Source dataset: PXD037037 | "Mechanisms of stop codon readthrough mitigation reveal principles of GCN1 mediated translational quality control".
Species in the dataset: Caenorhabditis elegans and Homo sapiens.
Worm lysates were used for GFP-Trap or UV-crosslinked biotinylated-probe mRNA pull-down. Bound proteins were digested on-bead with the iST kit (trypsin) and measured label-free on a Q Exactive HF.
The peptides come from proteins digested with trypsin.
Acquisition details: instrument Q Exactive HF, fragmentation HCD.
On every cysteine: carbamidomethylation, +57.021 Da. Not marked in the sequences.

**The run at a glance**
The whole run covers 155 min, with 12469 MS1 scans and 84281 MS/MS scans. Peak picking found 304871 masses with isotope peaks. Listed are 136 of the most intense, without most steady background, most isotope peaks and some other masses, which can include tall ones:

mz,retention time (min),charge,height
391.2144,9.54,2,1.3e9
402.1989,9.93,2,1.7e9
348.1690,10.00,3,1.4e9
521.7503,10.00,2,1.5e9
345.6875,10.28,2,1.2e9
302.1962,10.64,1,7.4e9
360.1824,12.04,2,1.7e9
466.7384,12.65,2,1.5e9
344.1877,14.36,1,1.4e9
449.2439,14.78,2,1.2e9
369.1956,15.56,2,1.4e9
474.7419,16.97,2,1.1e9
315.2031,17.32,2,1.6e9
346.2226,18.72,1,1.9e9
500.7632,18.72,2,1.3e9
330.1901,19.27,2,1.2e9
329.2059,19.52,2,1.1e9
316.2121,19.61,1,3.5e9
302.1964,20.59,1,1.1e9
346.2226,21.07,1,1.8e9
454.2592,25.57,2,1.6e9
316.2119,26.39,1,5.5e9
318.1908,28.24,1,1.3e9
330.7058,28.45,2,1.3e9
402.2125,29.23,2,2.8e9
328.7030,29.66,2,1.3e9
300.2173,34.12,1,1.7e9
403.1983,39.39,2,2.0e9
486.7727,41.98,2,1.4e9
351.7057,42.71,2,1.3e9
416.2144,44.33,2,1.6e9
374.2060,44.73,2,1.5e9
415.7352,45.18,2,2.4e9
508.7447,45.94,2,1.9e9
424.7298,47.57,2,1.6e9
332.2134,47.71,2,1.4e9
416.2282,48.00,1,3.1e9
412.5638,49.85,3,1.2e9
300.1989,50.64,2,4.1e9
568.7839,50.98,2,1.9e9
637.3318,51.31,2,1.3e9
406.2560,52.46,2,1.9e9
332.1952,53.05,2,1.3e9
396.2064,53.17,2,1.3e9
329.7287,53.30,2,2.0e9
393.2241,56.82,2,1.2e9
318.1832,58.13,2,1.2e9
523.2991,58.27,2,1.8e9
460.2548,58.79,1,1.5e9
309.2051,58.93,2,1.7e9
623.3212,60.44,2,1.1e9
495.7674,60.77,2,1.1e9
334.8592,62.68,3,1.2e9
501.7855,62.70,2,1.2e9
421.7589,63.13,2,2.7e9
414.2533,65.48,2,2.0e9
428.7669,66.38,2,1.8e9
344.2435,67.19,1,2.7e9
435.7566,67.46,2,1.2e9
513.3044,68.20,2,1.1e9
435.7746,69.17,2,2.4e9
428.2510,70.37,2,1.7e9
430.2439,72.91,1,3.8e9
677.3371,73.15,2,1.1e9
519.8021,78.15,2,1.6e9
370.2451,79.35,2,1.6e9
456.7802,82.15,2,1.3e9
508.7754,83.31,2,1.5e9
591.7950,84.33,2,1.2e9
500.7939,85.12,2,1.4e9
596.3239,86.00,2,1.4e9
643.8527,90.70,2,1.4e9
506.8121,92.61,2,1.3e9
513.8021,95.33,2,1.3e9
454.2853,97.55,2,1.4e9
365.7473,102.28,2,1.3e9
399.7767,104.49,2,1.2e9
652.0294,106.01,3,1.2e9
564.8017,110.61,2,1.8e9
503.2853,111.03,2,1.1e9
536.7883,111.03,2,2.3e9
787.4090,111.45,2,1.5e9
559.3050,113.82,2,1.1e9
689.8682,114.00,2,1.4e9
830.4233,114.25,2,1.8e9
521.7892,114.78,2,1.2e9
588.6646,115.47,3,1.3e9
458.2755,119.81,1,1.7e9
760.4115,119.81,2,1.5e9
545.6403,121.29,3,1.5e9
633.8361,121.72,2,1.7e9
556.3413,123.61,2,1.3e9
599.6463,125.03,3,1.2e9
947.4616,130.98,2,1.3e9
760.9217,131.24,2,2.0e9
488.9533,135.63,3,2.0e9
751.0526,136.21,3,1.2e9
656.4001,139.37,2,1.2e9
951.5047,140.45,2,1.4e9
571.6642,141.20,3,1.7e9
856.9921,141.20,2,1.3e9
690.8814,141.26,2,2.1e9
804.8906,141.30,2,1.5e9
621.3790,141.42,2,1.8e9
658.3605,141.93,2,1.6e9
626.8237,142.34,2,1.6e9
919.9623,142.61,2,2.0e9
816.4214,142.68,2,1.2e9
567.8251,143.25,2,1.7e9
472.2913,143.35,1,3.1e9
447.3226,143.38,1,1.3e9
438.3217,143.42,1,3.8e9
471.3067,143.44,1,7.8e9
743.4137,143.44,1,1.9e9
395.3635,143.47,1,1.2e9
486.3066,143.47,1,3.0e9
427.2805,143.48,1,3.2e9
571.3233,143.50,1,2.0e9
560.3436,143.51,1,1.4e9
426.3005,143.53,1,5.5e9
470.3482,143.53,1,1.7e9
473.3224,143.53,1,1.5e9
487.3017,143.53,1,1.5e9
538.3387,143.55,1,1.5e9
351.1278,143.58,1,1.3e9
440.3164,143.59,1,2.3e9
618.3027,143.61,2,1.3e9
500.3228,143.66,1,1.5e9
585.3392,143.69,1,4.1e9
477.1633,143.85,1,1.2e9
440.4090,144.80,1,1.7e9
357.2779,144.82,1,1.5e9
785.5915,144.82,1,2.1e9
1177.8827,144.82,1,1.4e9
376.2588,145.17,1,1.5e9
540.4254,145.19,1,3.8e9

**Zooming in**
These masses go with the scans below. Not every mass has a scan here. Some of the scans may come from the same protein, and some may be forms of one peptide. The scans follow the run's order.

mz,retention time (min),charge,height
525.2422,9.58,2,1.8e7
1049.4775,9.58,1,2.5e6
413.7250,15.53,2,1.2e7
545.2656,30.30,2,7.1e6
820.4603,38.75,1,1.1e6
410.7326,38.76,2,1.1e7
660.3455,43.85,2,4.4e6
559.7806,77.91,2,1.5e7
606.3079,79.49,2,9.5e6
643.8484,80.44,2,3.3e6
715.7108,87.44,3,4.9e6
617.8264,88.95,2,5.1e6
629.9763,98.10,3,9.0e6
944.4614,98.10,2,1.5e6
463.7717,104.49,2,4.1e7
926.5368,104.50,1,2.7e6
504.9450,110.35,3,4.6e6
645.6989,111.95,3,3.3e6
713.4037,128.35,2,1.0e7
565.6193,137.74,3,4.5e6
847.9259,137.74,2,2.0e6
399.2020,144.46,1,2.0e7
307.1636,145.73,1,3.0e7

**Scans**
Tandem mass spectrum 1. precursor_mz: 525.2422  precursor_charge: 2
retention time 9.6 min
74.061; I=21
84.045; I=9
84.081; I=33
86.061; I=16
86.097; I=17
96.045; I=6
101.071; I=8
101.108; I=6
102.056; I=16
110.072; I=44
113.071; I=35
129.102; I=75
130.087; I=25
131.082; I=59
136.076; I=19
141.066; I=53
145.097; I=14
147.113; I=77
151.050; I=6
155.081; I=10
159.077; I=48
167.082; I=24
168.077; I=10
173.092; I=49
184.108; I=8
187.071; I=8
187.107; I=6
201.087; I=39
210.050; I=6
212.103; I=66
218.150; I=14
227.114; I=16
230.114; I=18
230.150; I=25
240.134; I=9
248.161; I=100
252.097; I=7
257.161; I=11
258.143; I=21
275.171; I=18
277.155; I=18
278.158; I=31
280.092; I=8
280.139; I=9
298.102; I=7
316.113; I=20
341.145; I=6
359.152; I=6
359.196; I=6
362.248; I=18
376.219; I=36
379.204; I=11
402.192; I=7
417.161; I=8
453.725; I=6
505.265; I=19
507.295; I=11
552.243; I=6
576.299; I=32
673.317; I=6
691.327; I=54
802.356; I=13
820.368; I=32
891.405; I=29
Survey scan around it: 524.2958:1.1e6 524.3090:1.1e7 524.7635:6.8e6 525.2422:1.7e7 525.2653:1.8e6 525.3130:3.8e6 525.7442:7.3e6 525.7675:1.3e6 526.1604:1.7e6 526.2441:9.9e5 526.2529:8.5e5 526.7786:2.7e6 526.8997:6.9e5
What it could be: {"GTAEDAETQK": 0.99}
From: Retrotransposon-like protein 1 (retr-1, P34431)
Ions assigned: 147.11 y1 +K, 275.17 y2 +Q, 376.22 y3 +T, 505.27 y4 +E, 576.30 y5 +A, 691.33 y6 +D, 820.37 y7 +E, 891.41 y8 +A, 159.08 b2 +GT, 230.11 b3 +A, 129.10 y1-H2O, 130.09 y1-NH3, 257.16 y2-H2O, 258.14 y2-NH3, 359.20 y3-NH3, 280.14 y5-NH3(2+), 673.32 y6-H2O, 802.36 y7-H2O, 141.07 b2-H2O, 212.10 b3-H2O, 341.15 b4-H2O, 131.08 a2, 145.10 int TA-CO, 155.08 int TA-H2O, 173.09 int TA, 187.07 int DA, 201.09 int AE, 298.10 int AED-H2O, 316.11 int AED, 417.16 int TAED, 74.06 imm. T, 84.05 imm. E-H2O, 84.08 imm. K-NH3, 101.07 imm. Q, 101.11 imm. K, 102.06 imm. E

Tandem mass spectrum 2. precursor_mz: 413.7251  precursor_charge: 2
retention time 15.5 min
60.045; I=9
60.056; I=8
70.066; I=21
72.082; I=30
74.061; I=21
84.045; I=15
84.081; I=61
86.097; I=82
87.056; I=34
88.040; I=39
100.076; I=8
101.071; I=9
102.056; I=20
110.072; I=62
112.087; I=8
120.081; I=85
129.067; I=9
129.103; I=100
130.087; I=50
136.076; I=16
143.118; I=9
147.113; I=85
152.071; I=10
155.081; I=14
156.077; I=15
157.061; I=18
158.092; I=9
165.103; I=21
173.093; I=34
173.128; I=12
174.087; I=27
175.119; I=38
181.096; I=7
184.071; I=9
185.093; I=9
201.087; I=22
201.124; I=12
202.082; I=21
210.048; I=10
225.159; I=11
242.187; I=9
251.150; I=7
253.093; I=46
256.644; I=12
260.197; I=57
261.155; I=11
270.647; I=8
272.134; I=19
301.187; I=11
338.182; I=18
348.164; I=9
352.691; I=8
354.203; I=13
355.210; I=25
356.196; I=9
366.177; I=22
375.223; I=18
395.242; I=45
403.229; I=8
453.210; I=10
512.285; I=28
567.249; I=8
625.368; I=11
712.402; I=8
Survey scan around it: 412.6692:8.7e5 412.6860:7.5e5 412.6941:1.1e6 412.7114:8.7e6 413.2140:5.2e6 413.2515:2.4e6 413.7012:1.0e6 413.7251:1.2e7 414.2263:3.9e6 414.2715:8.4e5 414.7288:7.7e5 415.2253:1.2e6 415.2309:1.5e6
What it could be: {"NSLHDLK": 0.99}
From: LRRCT domain-containing protein (lron-8, Q9N5D7)
Ions assigned: 147.11 y1 +K, 260.20 y2 +L, 375.22 y3 +D, 512.29 y4 +H, 256.64 y4(2+), 625.37 y5 +L, 712.40 y6 +S, 202.08 b2 +NS, 567.25 b5 +LHD, 129.10 y1-H2O, 130.09 y1-NH3, 242.19 y2-H2O, 184.07 b2-H2O, 87.06 a1, 174.09 a2, 338.18 int SLH, 366.18 int LHD, 453.21 int SLHD, 60.05 imm. S, 84.08 imm. K-NH3, 86.10 imm. L/I, 88.04 imm. D, 110.07 imm. H

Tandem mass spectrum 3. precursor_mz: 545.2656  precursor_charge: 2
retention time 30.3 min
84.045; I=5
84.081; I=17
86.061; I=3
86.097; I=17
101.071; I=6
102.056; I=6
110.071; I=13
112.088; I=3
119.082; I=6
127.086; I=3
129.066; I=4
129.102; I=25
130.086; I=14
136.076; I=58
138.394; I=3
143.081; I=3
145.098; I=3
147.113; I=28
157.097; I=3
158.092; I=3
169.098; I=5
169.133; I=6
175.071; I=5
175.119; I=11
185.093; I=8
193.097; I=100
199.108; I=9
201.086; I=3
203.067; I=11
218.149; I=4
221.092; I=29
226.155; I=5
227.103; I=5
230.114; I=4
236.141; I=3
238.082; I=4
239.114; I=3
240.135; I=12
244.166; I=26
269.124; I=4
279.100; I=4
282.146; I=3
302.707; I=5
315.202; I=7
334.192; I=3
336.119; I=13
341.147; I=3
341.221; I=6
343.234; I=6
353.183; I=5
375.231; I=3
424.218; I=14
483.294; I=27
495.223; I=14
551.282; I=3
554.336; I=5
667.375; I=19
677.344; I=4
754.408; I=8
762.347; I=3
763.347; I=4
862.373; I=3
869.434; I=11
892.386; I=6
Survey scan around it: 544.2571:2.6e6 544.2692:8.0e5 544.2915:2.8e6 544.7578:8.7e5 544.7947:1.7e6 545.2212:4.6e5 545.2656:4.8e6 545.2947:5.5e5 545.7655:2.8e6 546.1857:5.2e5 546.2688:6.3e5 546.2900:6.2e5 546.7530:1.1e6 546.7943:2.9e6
What it could be: {"GYDSP(+15.99)APAAPK": 0.75}
From: Nematode cuticle collagen N-terminal domain-containing protein (col-63, Q94399), if the peptide is right
Ions assigned: 147.11 y1 +K, 244.17 y2 +P, 315.20 y3 +A, 483.29 y5 +PA, 667.38 y7 +P(+15.99)A, 334.19 y7(2+), 754.41 y8 +S, 869.43 y9 +D, 221.09 b2 +GY, 336.12 b3 +D, 129.10 y1-H2O, 130.09 y1-NH3, 226.16 y2-H2O, 193.10 a2, 143.08 int AA, 157.10 int P(+15.99)A-CO, 169.10 int AP, 175.07 int DS-CO, 185.09 int P(+15.99)A, 201.09 int SP(+15.99), 203.07 int DS, 240.14 int APA, 279.10 int YD, 282.15 int P(+15.99)AP, 353.18 int P(+15.99)APA, 424.22 int P(+15.99)APAA, 84.08 imm. K-NH3, 136.08 imm. Y

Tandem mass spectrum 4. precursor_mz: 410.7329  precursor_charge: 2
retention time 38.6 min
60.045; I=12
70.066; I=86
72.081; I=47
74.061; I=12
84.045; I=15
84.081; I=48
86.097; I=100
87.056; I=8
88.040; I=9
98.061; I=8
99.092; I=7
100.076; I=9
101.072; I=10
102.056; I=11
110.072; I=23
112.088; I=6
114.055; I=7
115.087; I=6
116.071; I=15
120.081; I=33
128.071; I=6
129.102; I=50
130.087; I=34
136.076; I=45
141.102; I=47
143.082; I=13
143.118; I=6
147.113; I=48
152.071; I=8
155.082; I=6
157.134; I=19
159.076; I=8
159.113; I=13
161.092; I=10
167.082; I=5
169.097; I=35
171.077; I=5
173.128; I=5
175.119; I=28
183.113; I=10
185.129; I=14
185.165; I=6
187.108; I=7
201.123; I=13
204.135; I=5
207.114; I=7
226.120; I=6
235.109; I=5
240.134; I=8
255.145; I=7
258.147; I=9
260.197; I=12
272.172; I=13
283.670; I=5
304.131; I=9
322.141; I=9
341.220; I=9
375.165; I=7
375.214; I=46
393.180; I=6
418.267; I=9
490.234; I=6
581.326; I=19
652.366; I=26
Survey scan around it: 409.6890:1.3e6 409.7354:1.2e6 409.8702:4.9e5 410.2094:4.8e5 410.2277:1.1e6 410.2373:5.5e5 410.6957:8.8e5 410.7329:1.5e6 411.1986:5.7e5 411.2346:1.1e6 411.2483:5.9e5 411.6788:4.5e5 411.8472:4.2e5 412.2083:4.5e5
What it could be: {"APAYSALK": 0.99}
From: NADPH-dependent 3-demethoxyubiquinone 3-hydroxylase, mitochondrial (clk-1, P48376)
Ions assigned: 147.11 y1 +K, 260.20 y2 +L, 418.27 y4 +SA, 581.33 y5 +Y, 652.37 y6 +A, 375.21 y7(2+) +P, 169.10 b2 +AP, 240.13 b3 +A, 490.23 b5 +YS, 129.10 y1-H2O, 130.09 y1-NH3, 201.12 y4-NH3(2+), 141.10 a2, 157.13 int AL-CO, 159.08 int SA, 185.13 int AL, 207.11 int AY-CO, 235.11 int AY, 304.13 int AYS-H2O, 322.14 int AYS, 60.05 imm. S, 70.07 imm. P, 84.08 imm. K-NH3, 86.10 imm. L/I, 136.08 imm. Y

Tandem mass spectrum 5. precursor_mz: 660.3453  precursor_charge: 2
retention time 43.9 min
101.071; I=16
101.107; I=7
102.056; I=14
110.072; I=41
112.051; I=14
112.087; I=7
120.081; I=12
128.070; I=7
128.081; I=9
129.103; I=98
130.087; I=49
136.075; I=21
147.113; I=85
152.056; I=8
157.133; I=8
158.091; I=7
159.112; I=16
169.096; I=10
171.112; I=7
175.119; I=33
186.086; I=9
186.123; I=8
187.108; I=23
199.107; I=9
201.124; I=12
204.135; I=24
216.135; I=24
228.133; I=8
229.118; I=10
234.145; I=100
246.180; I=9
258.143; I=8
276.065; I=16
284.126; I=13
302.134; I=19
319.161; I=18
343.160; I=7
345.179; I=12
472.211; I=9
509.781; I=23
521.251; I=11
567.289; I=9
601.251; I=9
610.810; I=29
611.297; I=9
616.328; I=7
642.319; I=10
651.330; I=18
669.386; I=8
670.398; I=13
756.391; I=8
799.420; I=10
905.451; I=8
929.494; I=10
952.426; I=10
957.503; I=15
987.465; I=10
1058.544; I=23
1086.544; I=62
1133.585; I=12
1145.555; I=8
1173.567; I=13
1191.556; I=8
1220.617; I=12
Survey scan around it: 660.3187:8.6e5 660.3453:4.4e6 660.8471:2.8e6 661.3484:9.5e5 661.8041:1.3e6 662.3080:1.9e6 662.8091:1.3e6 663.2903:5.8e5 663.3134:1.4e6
What it could be: {"VSDLLRDSAESK": 0.99}
From: Endoplasmic reticulum transmembrane protein (4D656, G5EBI0)
Ions assigned: 147.11 y1 +K, 234.15 y2 +S, 521.25 y5 +SAE, 509.78 y9(2+), 1133.59 y10 +D, 567.29 y10(2+), 1220.62 y11 +S, 610.81 y11(2+), 187.11 b2 +VS, 302.13 b3 +D, 799.42 b7, 957.50 b9 +SA, 1086.54 b10 +E, 1173.57 b11 +S, 129.10 y1-H2O, 130.09 y1-NH3, 216.14 y2-H2O, 345.18 y3-H2O, 169.10 b2-H2O, 284.13 b3-H2O, 159.11 a2, 1058.54 a10, 651.33 prec-H2O(2+), 201.12 int DL-CO, 229.12 int DL, 101.11 imm. K, 102.06 imm. E, 112.09 imm. R-NH3

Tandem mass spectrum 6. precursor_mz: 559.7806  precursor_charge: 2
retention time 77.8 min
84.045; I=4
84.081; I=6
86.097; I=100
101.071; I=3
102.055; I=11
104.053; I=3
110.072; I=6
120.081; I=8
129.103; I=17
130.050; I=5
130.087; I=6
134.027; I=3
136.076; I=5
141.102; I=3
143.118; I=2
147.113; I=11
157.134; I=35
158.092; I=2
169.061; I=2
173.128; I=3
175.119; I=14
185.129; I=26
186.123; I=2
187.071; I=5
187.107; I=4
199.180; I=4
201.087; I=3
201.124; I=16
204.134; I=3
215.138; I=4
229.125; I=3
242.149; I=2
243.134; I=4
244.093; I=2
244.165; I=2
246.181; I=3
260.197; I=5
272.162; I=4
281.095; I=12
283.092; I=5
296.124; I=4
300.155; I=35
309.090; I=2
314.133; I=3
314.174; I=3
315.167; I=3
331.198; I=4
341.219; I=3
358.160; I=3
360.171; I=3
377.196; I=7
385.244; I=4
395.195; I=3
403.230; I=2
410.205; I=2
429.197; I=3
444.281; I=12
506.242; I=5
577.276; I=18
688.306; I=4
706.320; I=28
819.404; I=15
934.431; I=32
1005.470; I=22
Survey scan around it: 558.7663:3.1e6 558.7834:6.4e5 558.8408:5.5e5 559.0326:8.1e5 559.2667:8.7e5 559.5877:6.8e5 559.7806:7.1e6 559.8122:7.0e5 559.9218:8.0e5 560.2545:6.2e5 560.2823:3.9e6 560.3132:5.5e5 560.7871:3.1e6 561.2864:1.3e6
What it could be: {"IADIEAEMAR": 0.99}
From: Developmentally-regulated GTP-binding protein 1 (CELE_T28D6.6, G5EGL2)
Ions assigned: 175.12 y1 +R, 377.20 y3 +MA, 506.24 y4 +E, 577.28 y5 +A, 706.32 y6 +E, 819.40 y7 +I, 410.21 y7(2+), 934.43 y8 +D, 1005.47 y9 +A, 185.13 b2 +IA, 300.16 b3 +D, 158.09 y1-NH3, 360.17 y3-NH3, 688.31 y6-H2O, 157.13 a2, 272.16 a3, 187.07 int AD, 201.09 int EA, 215.14 int IE-CO, 243.13 int IE, 314.17 int IEA, 358.16 int DIE, 429.20 int ADIE, 84.05 imm. E-H2O, 86.10 imm. L/I, 102.06 imm. E, 104.05 imm. M

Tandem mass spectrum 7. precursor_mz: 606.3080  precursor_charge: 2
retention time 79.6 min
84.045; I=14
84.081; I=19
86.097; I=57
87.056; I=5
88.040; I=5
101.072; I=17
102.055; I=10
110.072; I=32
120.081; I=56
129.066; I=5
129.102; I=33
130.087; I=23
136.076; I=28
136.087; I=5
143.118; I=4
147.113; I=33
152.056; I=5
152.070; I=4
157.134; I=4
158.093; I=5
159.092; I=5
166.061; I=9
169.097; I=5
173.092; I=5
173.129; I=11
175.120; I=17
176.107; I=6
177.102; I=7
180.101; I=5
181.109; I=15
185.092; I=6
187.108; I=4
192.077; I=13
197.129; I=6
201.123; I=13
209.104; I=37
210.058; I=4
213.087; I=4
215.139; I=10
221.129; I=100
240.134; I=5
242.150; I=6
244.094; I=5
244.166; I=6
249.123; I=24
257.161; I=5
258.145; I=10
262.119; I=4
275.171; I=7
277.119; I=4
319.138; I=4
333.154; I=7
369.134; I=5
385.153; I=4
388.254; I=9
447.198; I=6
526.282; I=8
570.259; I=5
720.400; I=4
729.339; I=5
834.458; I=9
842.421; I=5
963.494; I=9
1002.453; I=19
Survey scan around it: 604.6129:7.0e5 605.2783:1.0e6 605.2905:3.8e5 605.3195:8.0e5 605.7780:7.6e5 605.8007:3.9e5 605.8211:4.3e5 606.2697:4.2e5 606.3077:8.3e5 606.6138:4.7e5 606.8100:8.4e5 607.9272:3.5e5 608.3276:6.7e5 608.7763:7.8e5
What it could be: {"TFENGFQIQK": 0.99}
From: Retrotransposon-like protein 1 (retr-1, P34431)
Ions assigned: 147.11 y1 +K, 275.17 y2 +Q, 388.25 y3 +I, 720.40 y6 +GFQ, 834.46 y7 +N, 963.49 y8 +E, 249.12 b2 +TF, 129.10 y1-H2O, 130.09 y1-NH3, 257.16 y2-H2O, 258.15 y2-NH3, 221.13 a2, 242.15 int QI, 244.09 int EN, 277.12 int FE, 319.14 int NGF, 333.15 int GFQ, 447.20 int NGFQ, 84.05 imm. E-H2O, 84.08 imm. K-NH3, 86.10 imm. L/I, 87.06 imm. N, 101.07 imm. Q, 102.06 imm. E, 120.08 imm. F

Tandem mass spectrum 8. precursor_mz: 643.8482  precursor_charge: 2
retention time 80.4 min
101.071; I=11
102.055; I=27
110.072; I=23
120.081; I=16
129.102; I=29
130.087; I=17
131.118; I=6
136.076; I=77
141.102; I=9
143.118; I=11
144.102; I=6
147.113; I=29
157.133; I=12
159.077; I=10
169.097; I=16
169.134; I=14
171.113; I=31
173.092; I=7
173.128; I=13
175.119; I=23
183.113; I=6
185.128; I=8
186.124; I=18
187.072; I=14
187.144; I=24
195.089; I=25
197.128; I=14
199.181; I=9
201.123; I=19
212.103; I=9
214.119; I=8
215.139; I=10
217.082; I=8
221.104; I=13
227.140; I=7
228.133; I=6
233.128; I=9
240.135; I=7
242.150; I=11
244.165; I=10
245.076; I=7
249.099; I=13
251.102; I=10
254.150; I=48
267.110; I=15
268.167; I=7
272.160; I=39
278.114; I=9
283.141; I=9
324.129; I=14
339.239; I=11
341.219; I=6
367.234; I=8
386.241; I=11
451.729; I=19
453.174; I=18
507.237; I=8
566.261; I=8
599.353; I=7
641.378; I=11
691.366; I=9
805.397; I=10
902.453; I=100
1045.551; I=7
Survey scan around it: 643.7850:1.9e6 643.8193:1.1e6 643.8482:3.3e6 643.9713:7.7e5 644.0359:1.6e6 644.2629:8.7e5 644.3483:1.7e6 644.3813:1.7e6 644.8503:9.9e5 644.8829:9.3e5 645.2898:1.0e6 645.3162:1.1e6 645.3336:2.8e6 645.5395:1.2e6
What it could be: {"VATIPNAICTAR": 0.99}
From: Cardiolipin synthase (CMP-forming) (crls-1, O01916)
Ions assigned: 175.12 y1 +R, 507.24 y4 +CTA, 805.40 y7 +NAI, 902.45 y8 +P, 451.73 y8(2+), 171.11 b2 +VA, 272.16 b3 +T, 254.15 b3-H2O, 367.23 b4-H2O, 143.12 a2, 244.17 a3, 283.14 int PNA

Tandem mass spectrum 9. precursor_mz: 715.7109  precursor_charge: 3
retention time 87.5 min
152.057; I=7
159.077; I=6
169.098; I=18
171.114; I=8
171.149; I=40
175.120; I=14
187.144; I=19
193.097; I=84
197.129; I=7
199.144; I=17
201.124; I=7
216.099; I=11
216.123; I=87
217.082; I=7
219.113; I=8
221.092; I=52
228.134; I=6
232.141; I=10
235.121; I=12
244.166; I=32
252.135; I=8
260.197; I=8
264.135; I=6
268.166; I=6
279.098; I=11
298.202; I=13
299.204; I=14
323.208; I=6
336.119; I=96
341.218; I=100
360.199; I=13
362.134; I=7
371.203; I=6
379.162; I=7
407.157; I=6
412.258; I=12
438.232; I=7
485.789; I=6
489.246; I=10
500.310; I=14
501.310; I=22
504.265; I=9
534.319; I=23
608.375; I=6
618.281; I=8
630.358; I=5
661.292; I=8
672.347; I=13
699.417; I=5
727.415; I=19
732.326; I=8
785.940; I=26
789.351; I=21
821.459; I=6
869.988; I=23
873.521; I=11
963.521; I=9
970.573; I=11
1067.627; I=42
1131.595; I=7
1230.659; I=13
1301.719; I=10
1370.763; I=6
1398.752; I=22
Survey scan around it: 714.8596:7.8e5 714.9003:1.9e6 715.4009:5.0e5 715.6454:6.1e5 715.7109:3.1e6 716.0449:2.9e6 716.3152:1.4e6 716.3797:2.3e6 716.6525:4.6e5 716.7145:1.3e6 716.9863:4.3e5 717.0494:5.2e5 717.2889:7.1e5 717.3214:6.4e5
What it could be: {"GYDAPAPTAPHPPPPAPVAPPK": 0.99}
From: Nematode cuticle collagen N-terminal domain-containing protein (col-63, Q94399)
Ions assigned: 244.17 y2 +PK, 341.22 y3 +P, 171.11 y3(2+), 412.26 y4 +A, 608.38 y6 +PV, 873.52 y9 +PPA, 970.57 y10 +P, 485.79 y10(2+), 1067.63 y11 +P, 534.32 y11(2+), 785.94 y16(2+), 821.46 y17(2+) +A, 869.99 y18(2+) +P, 221.09 b2 +GY, 336.12 b3 +D, 407.16 b4 +A, 323.21 y3-H2O, 193.10 a2, 379.16 a4, 169.10 int AP, 197.13 int PV, 235.12 int PH, 268.17 int APV, 279.10 int YD, 438.23 int PAPTA

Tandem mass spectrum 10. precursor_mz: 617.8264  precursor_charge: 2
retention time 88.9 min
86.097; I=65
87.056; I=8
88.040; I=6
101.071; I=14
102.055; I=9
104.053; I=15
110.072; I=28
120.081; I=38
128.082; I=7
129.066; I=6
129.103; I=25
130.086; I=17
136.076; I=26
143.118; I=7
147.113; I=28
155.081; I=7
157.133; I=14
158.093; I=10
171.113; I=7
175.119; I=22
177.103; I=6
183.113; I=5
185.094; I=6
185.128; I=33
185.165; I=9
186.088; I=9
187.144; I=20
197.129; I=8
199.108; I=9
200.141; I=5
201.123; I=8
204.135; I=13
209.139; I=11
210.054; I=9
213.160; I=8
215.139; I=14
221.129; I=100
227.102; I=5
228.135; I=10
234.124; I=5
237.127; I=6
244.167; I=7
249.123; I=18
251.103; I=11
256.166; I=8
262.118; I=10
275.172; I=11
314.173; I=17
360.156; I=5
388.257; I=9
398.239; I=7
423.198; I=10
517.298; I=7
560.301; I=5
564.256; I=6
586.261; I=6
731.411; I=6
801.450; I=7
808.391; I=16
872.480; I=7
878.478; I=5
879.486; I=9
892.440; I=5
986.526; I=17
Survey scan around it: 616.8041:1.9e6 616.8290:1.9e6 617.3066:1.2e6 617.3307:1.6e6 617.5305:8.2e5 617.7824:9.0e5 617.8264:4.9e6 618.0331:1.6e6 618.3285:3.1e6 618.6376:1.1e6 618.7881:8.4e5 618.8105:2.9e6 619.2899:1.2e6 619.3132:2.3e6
What it could be: {"TFNAGNLELAGK": 0.99}
From: Transthyretin-like protein 3 (ttr-3, P34499)
Ions assigned: 147.11 y1 +K, 204.14 y2 +G, 275.17 y3 +A, 388.26 y4 +L, 517.30 y5 +E, 801.45 y8 +GNL, 872.48 y9 +A, 986.53 y10 +N, 249.12 b2 +TF, 129.10 y1-H2O, 130.09 y1-NH3, 221.13 a2, 314.17 int ELA, 86.10 imm. L/I, 87.06 imm. N, 102.06 imm. E, 120.08 imm. F

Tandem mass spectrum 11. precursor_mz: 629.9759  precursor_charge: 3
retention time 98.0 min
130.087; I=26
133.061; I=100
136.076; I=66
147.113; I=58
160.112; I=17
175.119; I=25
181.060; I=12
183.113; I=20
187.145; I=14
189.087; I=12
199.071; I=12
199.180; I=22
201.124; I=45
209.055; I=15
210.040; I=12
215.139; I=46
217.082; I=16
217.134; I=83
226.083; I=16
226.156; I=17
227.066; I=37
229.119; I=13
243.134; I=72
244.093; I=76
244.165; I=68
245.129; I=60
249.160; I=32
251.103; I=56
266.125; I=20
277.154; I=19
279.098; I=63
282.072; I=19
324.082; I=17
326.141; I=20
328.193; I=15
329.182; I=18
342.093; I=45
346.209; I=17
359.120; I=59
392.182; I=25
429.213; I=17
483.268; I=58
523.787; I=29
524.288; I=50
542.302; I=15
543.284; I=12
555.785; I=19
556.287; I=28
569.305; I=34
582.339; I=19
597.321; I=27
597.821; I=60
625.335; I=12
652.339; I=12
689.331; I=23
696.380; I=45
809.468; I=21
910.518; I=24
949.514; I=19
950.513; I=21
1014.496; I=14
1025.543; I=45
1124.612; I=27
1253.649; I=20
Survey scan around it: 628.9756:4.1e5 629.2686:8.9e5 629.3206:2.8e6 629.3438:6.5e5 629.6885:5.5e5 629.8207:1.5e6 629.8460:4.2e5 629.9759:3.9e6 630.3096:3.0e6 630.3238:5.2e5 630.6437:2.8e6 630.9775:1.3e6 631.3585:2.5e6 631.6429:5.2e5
What it could be: {"DQDYLEVDTLNVHQAK": 0.99}
From: LRRCT domain-containing protein (lron-8, Q9N5D7)
Ions assigned: 147.11 y1 +K, 346.21 y3 +QA, 483.27 y4 +H, 582.34 y5 +V, 696.38 y6 +N, 809.47 y7 +L, 910.52 y8 +T, 1025.54 y9 +D, 1124.61 y10 +V, 1253.65 y11 +E, 244.09 b2 +DQ, 359.12 b3 +D, 130.09 y1-NH3, 201.12 y2-NH3, 329.18 y3-NH3, 226.08 b2-H2O, 227.07 b2-NH3, 342.09 b3-NH3, 392.18 int DYL, 136.08 imm. Y

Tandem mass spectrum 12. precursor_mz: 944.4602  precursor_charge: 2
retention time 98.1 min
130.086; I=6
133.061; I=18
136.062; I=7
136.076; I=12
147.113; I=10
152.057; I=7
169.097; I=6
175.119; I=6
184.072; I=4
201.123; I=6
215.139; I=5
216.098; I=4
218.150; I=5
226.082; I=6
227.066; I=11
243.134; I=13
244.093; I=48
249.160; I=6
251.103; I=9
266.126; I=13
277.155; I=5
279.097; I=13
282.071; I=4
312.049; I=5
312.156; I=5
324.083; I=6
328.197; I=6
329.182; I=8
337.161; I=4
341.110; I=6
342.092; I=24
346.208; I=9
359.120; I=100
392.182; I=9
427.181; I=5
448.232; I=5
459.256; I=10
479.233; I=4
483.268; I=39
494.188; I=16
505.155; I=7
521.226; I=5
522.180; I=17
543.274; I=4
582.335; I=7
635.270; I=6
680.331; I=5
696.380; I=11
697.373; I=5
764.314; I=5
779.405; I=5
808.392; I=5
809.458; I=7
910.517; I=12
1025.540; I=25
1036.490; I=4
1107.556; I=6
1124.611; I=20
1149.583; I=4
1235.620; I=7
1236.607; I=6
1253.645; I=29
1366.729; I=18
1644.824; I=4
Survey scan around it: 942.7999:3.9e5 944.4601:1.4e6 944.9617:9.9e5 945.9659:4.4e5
Same neutral mass as scan 11, in a different charge state and at about the same time. The peaks in common include that scan's y4, y5, y6, y7, y8, y9, y10 and y11.
What it could be: {"DQDYLEVDTLNVHQAK": 0.99}
From: LRRCT domain-containing protein (lron-8, Q9N5D7)
Ions assigned: 147.11 y1 +K, 218.15 y2 +A, 346.21 y3 +Q, 483.27 y4 +H, 582.34 y5 +V, 696.38 y6 +N, 809.46 y7 +L, 910.52 y8 +T, 1025.54 y9 +D, 1124.61 y10 +V, 1253.65 y11 +E, 1366.73 y12 +L, 1644.82 y14 +DY, 244.09 b2 +DQ, 359.12 b3 +D, 522.18 b4 +Y, 635.27 b5 +L, 764.31 b6 +E, 130.09 y1-NH3, 201.12 y2-NH3, 328.20 y3-H2O, 329.18 y3-NH3, 1236.61 y11-NH3, 226.08 b2-H2O, 227.07 b2-NH3, 341.11 b3-H2O, 342.09 b3-NH3, 505.16 b4-NH3, 216.10 a2, 494.19 a4, 215.14 int TL, 243.13 int LE, 249.16 int YL-CO, 251.10 int DY-CO, 266.13 int HQ, 277.16 int YL, 279.10 int DY, 337.16 int HQA, 392.18 int DYL, 479.23 int NVHQ, 521.23 int DYLE, 136.08 imm. Y

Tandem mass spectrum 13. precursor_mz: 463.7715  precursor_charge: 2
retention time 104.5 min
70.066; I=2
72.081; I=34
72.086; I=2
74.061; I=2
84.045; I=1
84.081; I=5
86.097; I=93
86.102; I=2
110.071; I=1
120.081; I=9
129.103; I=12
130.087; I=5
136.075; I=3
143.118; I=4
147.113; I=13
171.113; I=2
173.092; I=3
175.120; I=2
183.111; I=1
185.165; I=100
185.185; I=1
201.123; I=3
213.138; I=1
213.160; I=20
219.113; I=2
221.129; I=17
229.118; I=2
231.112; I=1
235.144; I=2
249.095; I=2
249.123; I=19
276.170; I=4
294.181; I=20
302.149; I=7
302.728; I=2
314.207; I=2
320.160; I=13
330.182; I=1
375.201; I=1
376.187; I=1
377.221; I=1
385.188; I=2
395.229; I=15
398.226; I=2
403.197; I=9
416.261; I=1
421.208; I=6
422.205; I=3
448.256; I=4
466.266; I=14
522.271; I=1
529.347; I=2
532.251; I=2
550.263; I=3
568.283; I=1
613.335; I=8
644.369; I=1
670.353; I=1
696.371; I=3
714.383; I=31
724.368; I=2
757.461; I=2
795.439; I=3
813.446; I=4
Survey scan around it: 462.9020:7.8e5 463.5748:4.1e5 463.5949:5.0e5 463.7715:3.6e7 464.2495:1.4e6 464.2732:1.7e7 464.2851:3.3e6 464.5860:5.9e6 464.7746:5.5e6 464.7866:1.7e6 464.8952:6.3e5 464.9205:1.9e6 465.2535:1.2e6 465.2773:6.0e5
What it could be: {"LVTFATFK": 0.99}
From: Fatty acid-binding protein homolog 2 (lbp-2, Q20224) (or a close relative)
Ions assigned: 147.11 y1 +K, 294.18 y2 +F, 395.23 y3 +T, 466.27 y4 +A, 613.34 y5 +F, 714.38 y6 +T, 813.45 y7 +V, 213.16 b2 +LV, 314.21 b3 +T, 129.10 y1-H2O, 130.09 y1-NH3, 276.17 y2-H2O, 377.22 y3-H2O, 448.26 y4-H2O, 696.37 y6-H2O, 795.44 y7-H2O, 398.23 y7-H2O(2+), 185.17 a2, 173.09 int AT, 183.11 int VT-H2O, 201.12 int VT, 219.11 int FA, 221.13 int TF-CO, 231.11 int TF-H2O, 249.12 int TF, 302.15 int TFA-H2O, 320.16 int TFA, 421.21 int TFAT, 72.08 imm. V, 74.06 imm. T, 84.08 imm. K-NH3, 86.10 imm. L/I, 120.08 imm. F
Another precursor seems to contribute: AVLDIGLAR (2+, m/z 464.29): 171.11 b2, 175.12 y1, 416.26 y4, 529.35 y5, 644.37 y6, 757.46 y7

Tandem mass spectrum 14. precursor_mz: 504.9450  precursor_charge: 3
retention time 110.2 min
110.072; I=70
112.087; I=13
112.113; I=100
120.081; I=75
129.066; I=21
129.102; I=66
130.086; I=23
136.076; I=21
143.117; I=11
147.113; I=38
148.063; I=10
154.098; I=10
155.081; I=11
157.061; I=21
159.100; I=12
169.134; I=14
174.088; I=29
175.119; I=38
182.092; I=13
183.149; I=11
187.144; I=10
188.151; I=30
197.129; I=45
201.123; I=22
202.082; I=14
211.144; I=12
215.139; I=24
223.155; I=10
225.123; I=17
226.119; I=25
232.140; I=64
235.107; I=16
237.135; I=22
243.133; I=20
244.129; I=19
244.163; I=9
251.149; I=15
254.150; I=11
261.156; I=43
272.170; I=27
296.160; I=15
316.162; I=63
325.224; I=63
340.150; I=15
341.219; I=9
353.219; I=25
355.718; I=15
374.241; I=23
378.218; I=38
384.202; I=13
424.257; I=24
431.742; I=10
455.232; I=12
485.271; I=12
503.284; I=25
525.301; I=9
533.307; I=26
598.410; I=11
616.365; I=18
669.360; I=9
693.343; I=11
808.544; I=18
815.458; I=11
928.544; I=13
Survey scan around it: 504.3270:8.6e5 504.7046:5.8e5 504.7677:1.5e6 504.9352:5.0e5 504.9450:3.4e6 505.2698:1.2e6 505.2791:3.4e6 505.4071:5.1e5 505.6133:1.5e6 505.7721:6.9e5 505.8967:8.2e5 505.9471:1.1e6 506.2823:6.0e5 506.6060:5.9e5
What it could be: {"NSFVHLAQIELNK": 0.99}
From: LRRCT domain-containing protein (lron-8, Q9N5D7)
Ions assigned: 147.11 y1 +K, 261.16 y2 +N, 374.24 y3 +L, 503.28 y4 +E, 616.37 y5 +I, 815.46 y7 +AQ, 928.54 y8 +L, 533.31 y9(2+) +H, 202.08 b2 +NS, 129.10 y1-H2O, 130.09 y1-NH3, 244.13 y2-NH3, 485.27 y4-H2O, 174.09 a2, 384.20 int FVH, 110.07 imm. H, 120.08 imm. F

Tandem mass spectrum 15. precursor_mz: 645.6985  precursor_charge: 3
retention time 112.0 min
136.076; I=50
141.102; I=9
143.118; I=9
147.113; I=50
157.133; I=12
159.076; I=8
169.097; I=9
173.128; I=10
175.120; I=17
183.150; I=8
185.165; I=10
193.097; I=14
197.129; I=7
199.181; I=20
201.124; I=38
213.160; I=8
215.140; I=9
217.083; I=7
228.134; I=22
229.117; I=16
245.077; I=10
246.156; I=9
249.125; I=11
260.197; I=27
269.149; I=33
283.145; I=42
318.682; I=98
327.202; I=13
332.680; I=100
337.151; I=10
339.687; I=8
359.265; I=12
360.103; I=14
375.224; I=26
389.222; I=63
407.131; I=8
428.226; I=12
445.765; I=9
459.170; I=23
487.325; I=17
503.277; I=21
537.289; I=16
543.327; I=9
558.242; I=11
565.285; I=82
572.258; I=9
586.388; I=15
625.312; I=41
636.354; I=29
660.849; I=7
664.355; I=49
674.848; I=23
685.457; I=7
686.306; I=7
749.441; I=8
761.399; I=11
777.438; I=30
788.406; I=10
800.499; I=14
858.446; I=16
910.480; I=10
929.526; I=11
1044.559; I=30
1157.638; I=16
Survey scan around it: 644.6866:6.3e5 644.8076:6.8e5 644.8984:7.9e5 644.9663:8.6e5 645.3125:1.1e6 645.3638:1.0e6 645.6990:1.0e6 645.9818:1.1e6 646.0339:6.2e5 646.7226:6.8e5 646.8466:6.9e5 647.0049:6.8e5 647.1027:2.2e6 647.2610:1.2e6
What it could be: {"VGRDHVLIDEDVVQVIK with an M+1 precursor": 0.99}
From: Developmentally-regulated GTP-binding protein 1 (CELE_T28D6.6, G5EGL2)
Ions assigned: 147.11 y1 +K, 260.20 y2 +I, 359.27 y3 +V, 487.33 y4 +Q, 586.39 y5 +V, 685.46 y6 +V, 800.50 y7 +D, 929.53 y8 +E, 1044.56 y9 +D, 1157.64 y10 +I, 428.23 b4, 565.29 b5 +H, 283.15 b5(2+), 664.36 b6 +V, 332.68 b6(2+), 777.44 b7 +L, 389.22 b7(2+), 445.77 b8(2+) +I, 503.28 b9(2+) +D, 625.31 b11(2+) +ED, 674.85 b12(2+) +V, 788.41 b14(2+) +VQ, 537.29 a5, 636.35 a6, 749.44 a7, 185.17 int VL-CO, 201.12 int ID-CO, 213.16 int VL, 217.08 int DE-CO, 228.13 int VQ, 229.12 int ID, 245.08 int DE, 327.20 int VVQ, 360.10 int DED, 459.17 int DEDV

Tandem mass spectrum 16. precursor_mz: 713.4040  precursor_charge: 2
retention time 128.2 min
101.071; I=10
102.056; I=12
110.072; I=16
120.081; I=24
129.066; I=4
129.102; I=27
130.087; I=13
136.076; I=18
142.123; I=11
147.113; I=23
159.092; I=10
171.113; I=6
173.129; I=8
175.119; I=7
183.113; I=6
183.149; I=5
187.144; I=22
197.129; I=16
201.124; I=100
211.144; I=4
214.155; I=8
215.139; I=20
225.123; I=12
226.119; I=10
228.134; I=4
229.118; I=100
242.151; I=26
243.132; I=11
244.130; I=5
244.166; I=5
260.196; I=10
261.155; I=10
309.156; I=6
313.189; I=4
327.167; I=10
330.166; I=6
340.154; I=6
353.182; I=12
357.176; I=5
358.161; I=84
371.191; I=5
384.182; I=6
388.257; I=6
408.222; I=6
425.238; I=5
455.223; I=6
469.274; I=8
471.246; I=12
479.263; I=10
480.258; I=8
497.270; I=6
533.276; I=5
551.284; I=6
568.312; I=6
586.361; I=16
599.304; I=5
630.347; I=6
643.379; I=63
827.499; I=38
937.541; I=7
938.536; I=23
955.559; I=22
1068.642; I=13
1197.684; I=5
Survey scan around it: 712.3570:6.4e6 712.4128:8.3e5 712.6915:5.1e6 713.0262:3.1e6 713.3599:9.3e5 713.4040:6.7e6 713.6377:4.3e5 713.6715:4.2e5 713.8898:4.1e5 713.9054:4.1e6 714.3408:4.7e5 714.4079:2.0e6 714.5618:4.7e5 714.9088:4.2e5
What it could be: {"DLEIQLAGPTQLK": 0.99}
From: Branched-chain-amino-acid aminotransferase, cytosolic (bcat-1, P54688)
Ions assigned: 147.11 y1 +K, 260.20 y2 +L, 388.26 y3 +Q, 586.36 y5 +PT, 643.38 y6 +G, 827.50 y8 +LA, 955.56 y9 +Q, 1068.64 y10 +I, 1197.68 y11 +E, 229.12 b2 +DL, 358.16 b3 +E, 471.25 b4 +I, 599.30 b5 +Q, 129.10 y1-H2O, 130.09 y1-NH3, 313.19 y6-H2O(2+), 937.54 y9-H2O, 938.54 y9-NH3, 469.27 y9-H2O(2+), 340.15 b3-H2O, 201.12 a2, 330.17 a3, 129.07 int AG, 214.16 int IQ-CO, 215.14 int LE-CO, 225.12 int LE-H2O, 226.12 int AGP, 242.15 int IQ, 243.13 int LE, 309.16 int PTQ-H2O, 327.17 int PTQ, 353.18 int EIQ-H2O, 371.19 int EIQ, 101.07 imm. Q, 102.06 imm. E

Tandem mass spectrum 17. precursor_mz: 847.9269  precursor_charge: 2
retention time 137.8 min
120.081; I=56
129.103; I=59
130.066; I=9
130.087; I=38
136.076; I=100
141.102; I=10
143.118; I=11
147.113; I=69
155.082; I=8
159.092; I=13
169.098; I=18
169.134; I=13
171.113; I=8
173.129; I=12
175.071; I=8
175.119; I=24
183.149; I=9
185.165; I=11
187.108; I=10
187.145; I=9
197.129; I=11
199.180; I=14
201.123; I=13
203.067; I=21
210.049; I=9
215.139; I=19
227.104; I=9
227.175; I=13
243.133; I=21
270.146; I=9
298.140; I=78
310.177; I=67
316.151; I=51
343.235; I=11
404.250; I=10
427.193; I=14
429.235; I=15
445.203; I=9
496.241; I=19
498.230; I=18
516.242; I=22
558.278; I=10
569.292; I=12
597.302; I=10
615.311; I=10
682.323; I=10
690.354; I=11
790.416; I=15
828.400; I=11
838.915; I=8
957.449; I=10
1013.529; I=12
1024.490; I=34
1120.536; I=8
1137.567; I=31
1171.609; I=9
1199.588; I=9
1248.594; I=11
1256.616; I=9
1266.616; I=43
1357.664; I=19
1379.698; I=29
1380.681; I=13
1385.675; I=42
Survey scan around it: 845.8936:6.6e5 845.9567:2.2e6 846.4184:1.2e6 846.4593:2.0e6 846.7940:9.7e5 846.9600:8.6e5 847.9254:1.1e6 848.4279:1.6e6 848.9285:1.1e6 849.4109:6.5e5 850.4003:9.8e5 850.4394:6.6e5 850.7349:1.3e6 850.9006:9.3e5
What it could be: {"DSLLELGREWGEYK": 0.99}
From: Branched-chain-amino-acid aminotransferase, cytosolic (bcat-1, P54688)
Ions assigned: 147.11 y1 +K, 310.18 y2 +Y, 496.24 y4 +GE, 682.32 y5 +W, 1024.49 y8 +GRE, 1137.57 y9 +L, 569.29 y9(2+), 1266.62 y10 +E, 1379.70 y11 +L, 690.35 y11(2+), 790.42 y13(2+) +SL, 203.07 b2 +DS, 316.15 b3 +L, 429.24 b4 +L, 558.28 b5 +E, 1013.53 b9, 1385.68 b12 +WGE, 129.10 y1-H2O, 130.09 y1-NH3, 1120.54 y9-NH3, 1248.59 y10-H2O, 298.14 b3-H2O, 175.07 a2, 838.92 prec-H2O(2+), 143.12 int LG-CO, 171.11 int LG, 173.13 int SL-CO, 199.18 int LL-CO, 201.12 int SL, 215.14 int LE-CO, 227.18 int LL, 243.13 int LE, 136.08 imm. Y, 159.09 imm. W

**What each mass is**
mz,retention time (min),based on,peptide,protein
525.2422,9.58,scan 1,GTAEDAETQK,retr-1
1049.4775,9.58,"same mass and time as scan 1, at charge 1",GTAEDAETQK,retr-1
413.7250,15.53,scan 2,NSLHDLK,lron-8
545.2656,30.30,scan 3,GYDSP(+15.99)APAAPK (uncertain),"col-63, if the peptide is right"
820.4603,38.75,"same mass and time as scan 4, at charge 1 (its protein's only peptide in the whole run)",APAYSALK,clk-1 (rests on one peptide)
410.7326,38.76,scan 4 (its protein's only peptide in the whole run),APAYSALK,clk-1 (rests on one peptide)
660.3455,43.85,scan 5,VSDLLRDSAESK,4D656
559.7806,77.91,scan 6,IADIEAEMAR,Developmentally-regulated GTP-binding protein 1 (G5EGL2)
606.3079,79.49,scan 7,TFENGFQIQK,retr-1
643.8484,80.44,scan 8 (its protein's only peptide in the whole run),VATIPNAICTAR,crls-1 (rests on one peptide)
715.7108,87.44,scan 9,GYDAPAPTAPHPPPPAPVAPPK,col-63
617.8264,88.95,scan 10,TFNAGNLELAGK,ttr-3
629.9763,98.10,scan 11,DQDYLEVDTLNVHQAK,lron-8
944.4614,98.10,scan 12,DQDYLEVDTLNVHQAK,lron-8
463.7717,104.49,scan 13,LVTFATFK,lbp-2 (or a close relative)
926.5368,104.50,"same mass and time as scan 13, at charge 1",LVTFATFK,lbp-2 (or a close relative)
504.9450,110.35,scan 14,NSFVHLAQIELNK,lron-8
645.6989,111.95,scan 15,VGRDHVLIDEDVVQVIK with an M+1 precursor,Developmentally-regulated GTP-binding protein 1 (G5EGL2)
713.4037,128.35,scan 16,DLEIQLAGPTQLK,bcat-1
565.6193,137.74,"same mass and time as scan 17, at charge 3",DSLLELGREWGEYK,bcat-1
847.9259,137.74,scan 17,DSLLELGREWGEYK,bcat-1
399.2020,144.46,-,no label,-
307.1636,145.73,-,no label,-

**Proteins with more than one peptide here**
- Scans 1 and 7: 2 peptides of Retrotransposon-like protein 1 (retr-1, P34431). These scans cover residues 46-55 and 69-78 of its 517 residues.
- Scans 2, 11, 12 and 14: 3 peptides of LRRCT domain-containing protein (lron-8, Q9N5D7). These scans cover residues 35-41, 43-58 and 151-163 of its 341 residues.
- Scans 6 and 15: 2 peptides of Developmentally-regulated GTP-binding protein 1 (CELE_T28D6.6, G5EGL2). These scans cover residues 7-16 and 348-364 of its 366 residues.
- Scans 16 and 17: 2 peptides of Branched-chain-amino-acid aminotransferase, cytosolic (bcat-1, P54688). These scans cover residues 49-61 and 315-328 of its 415 residues.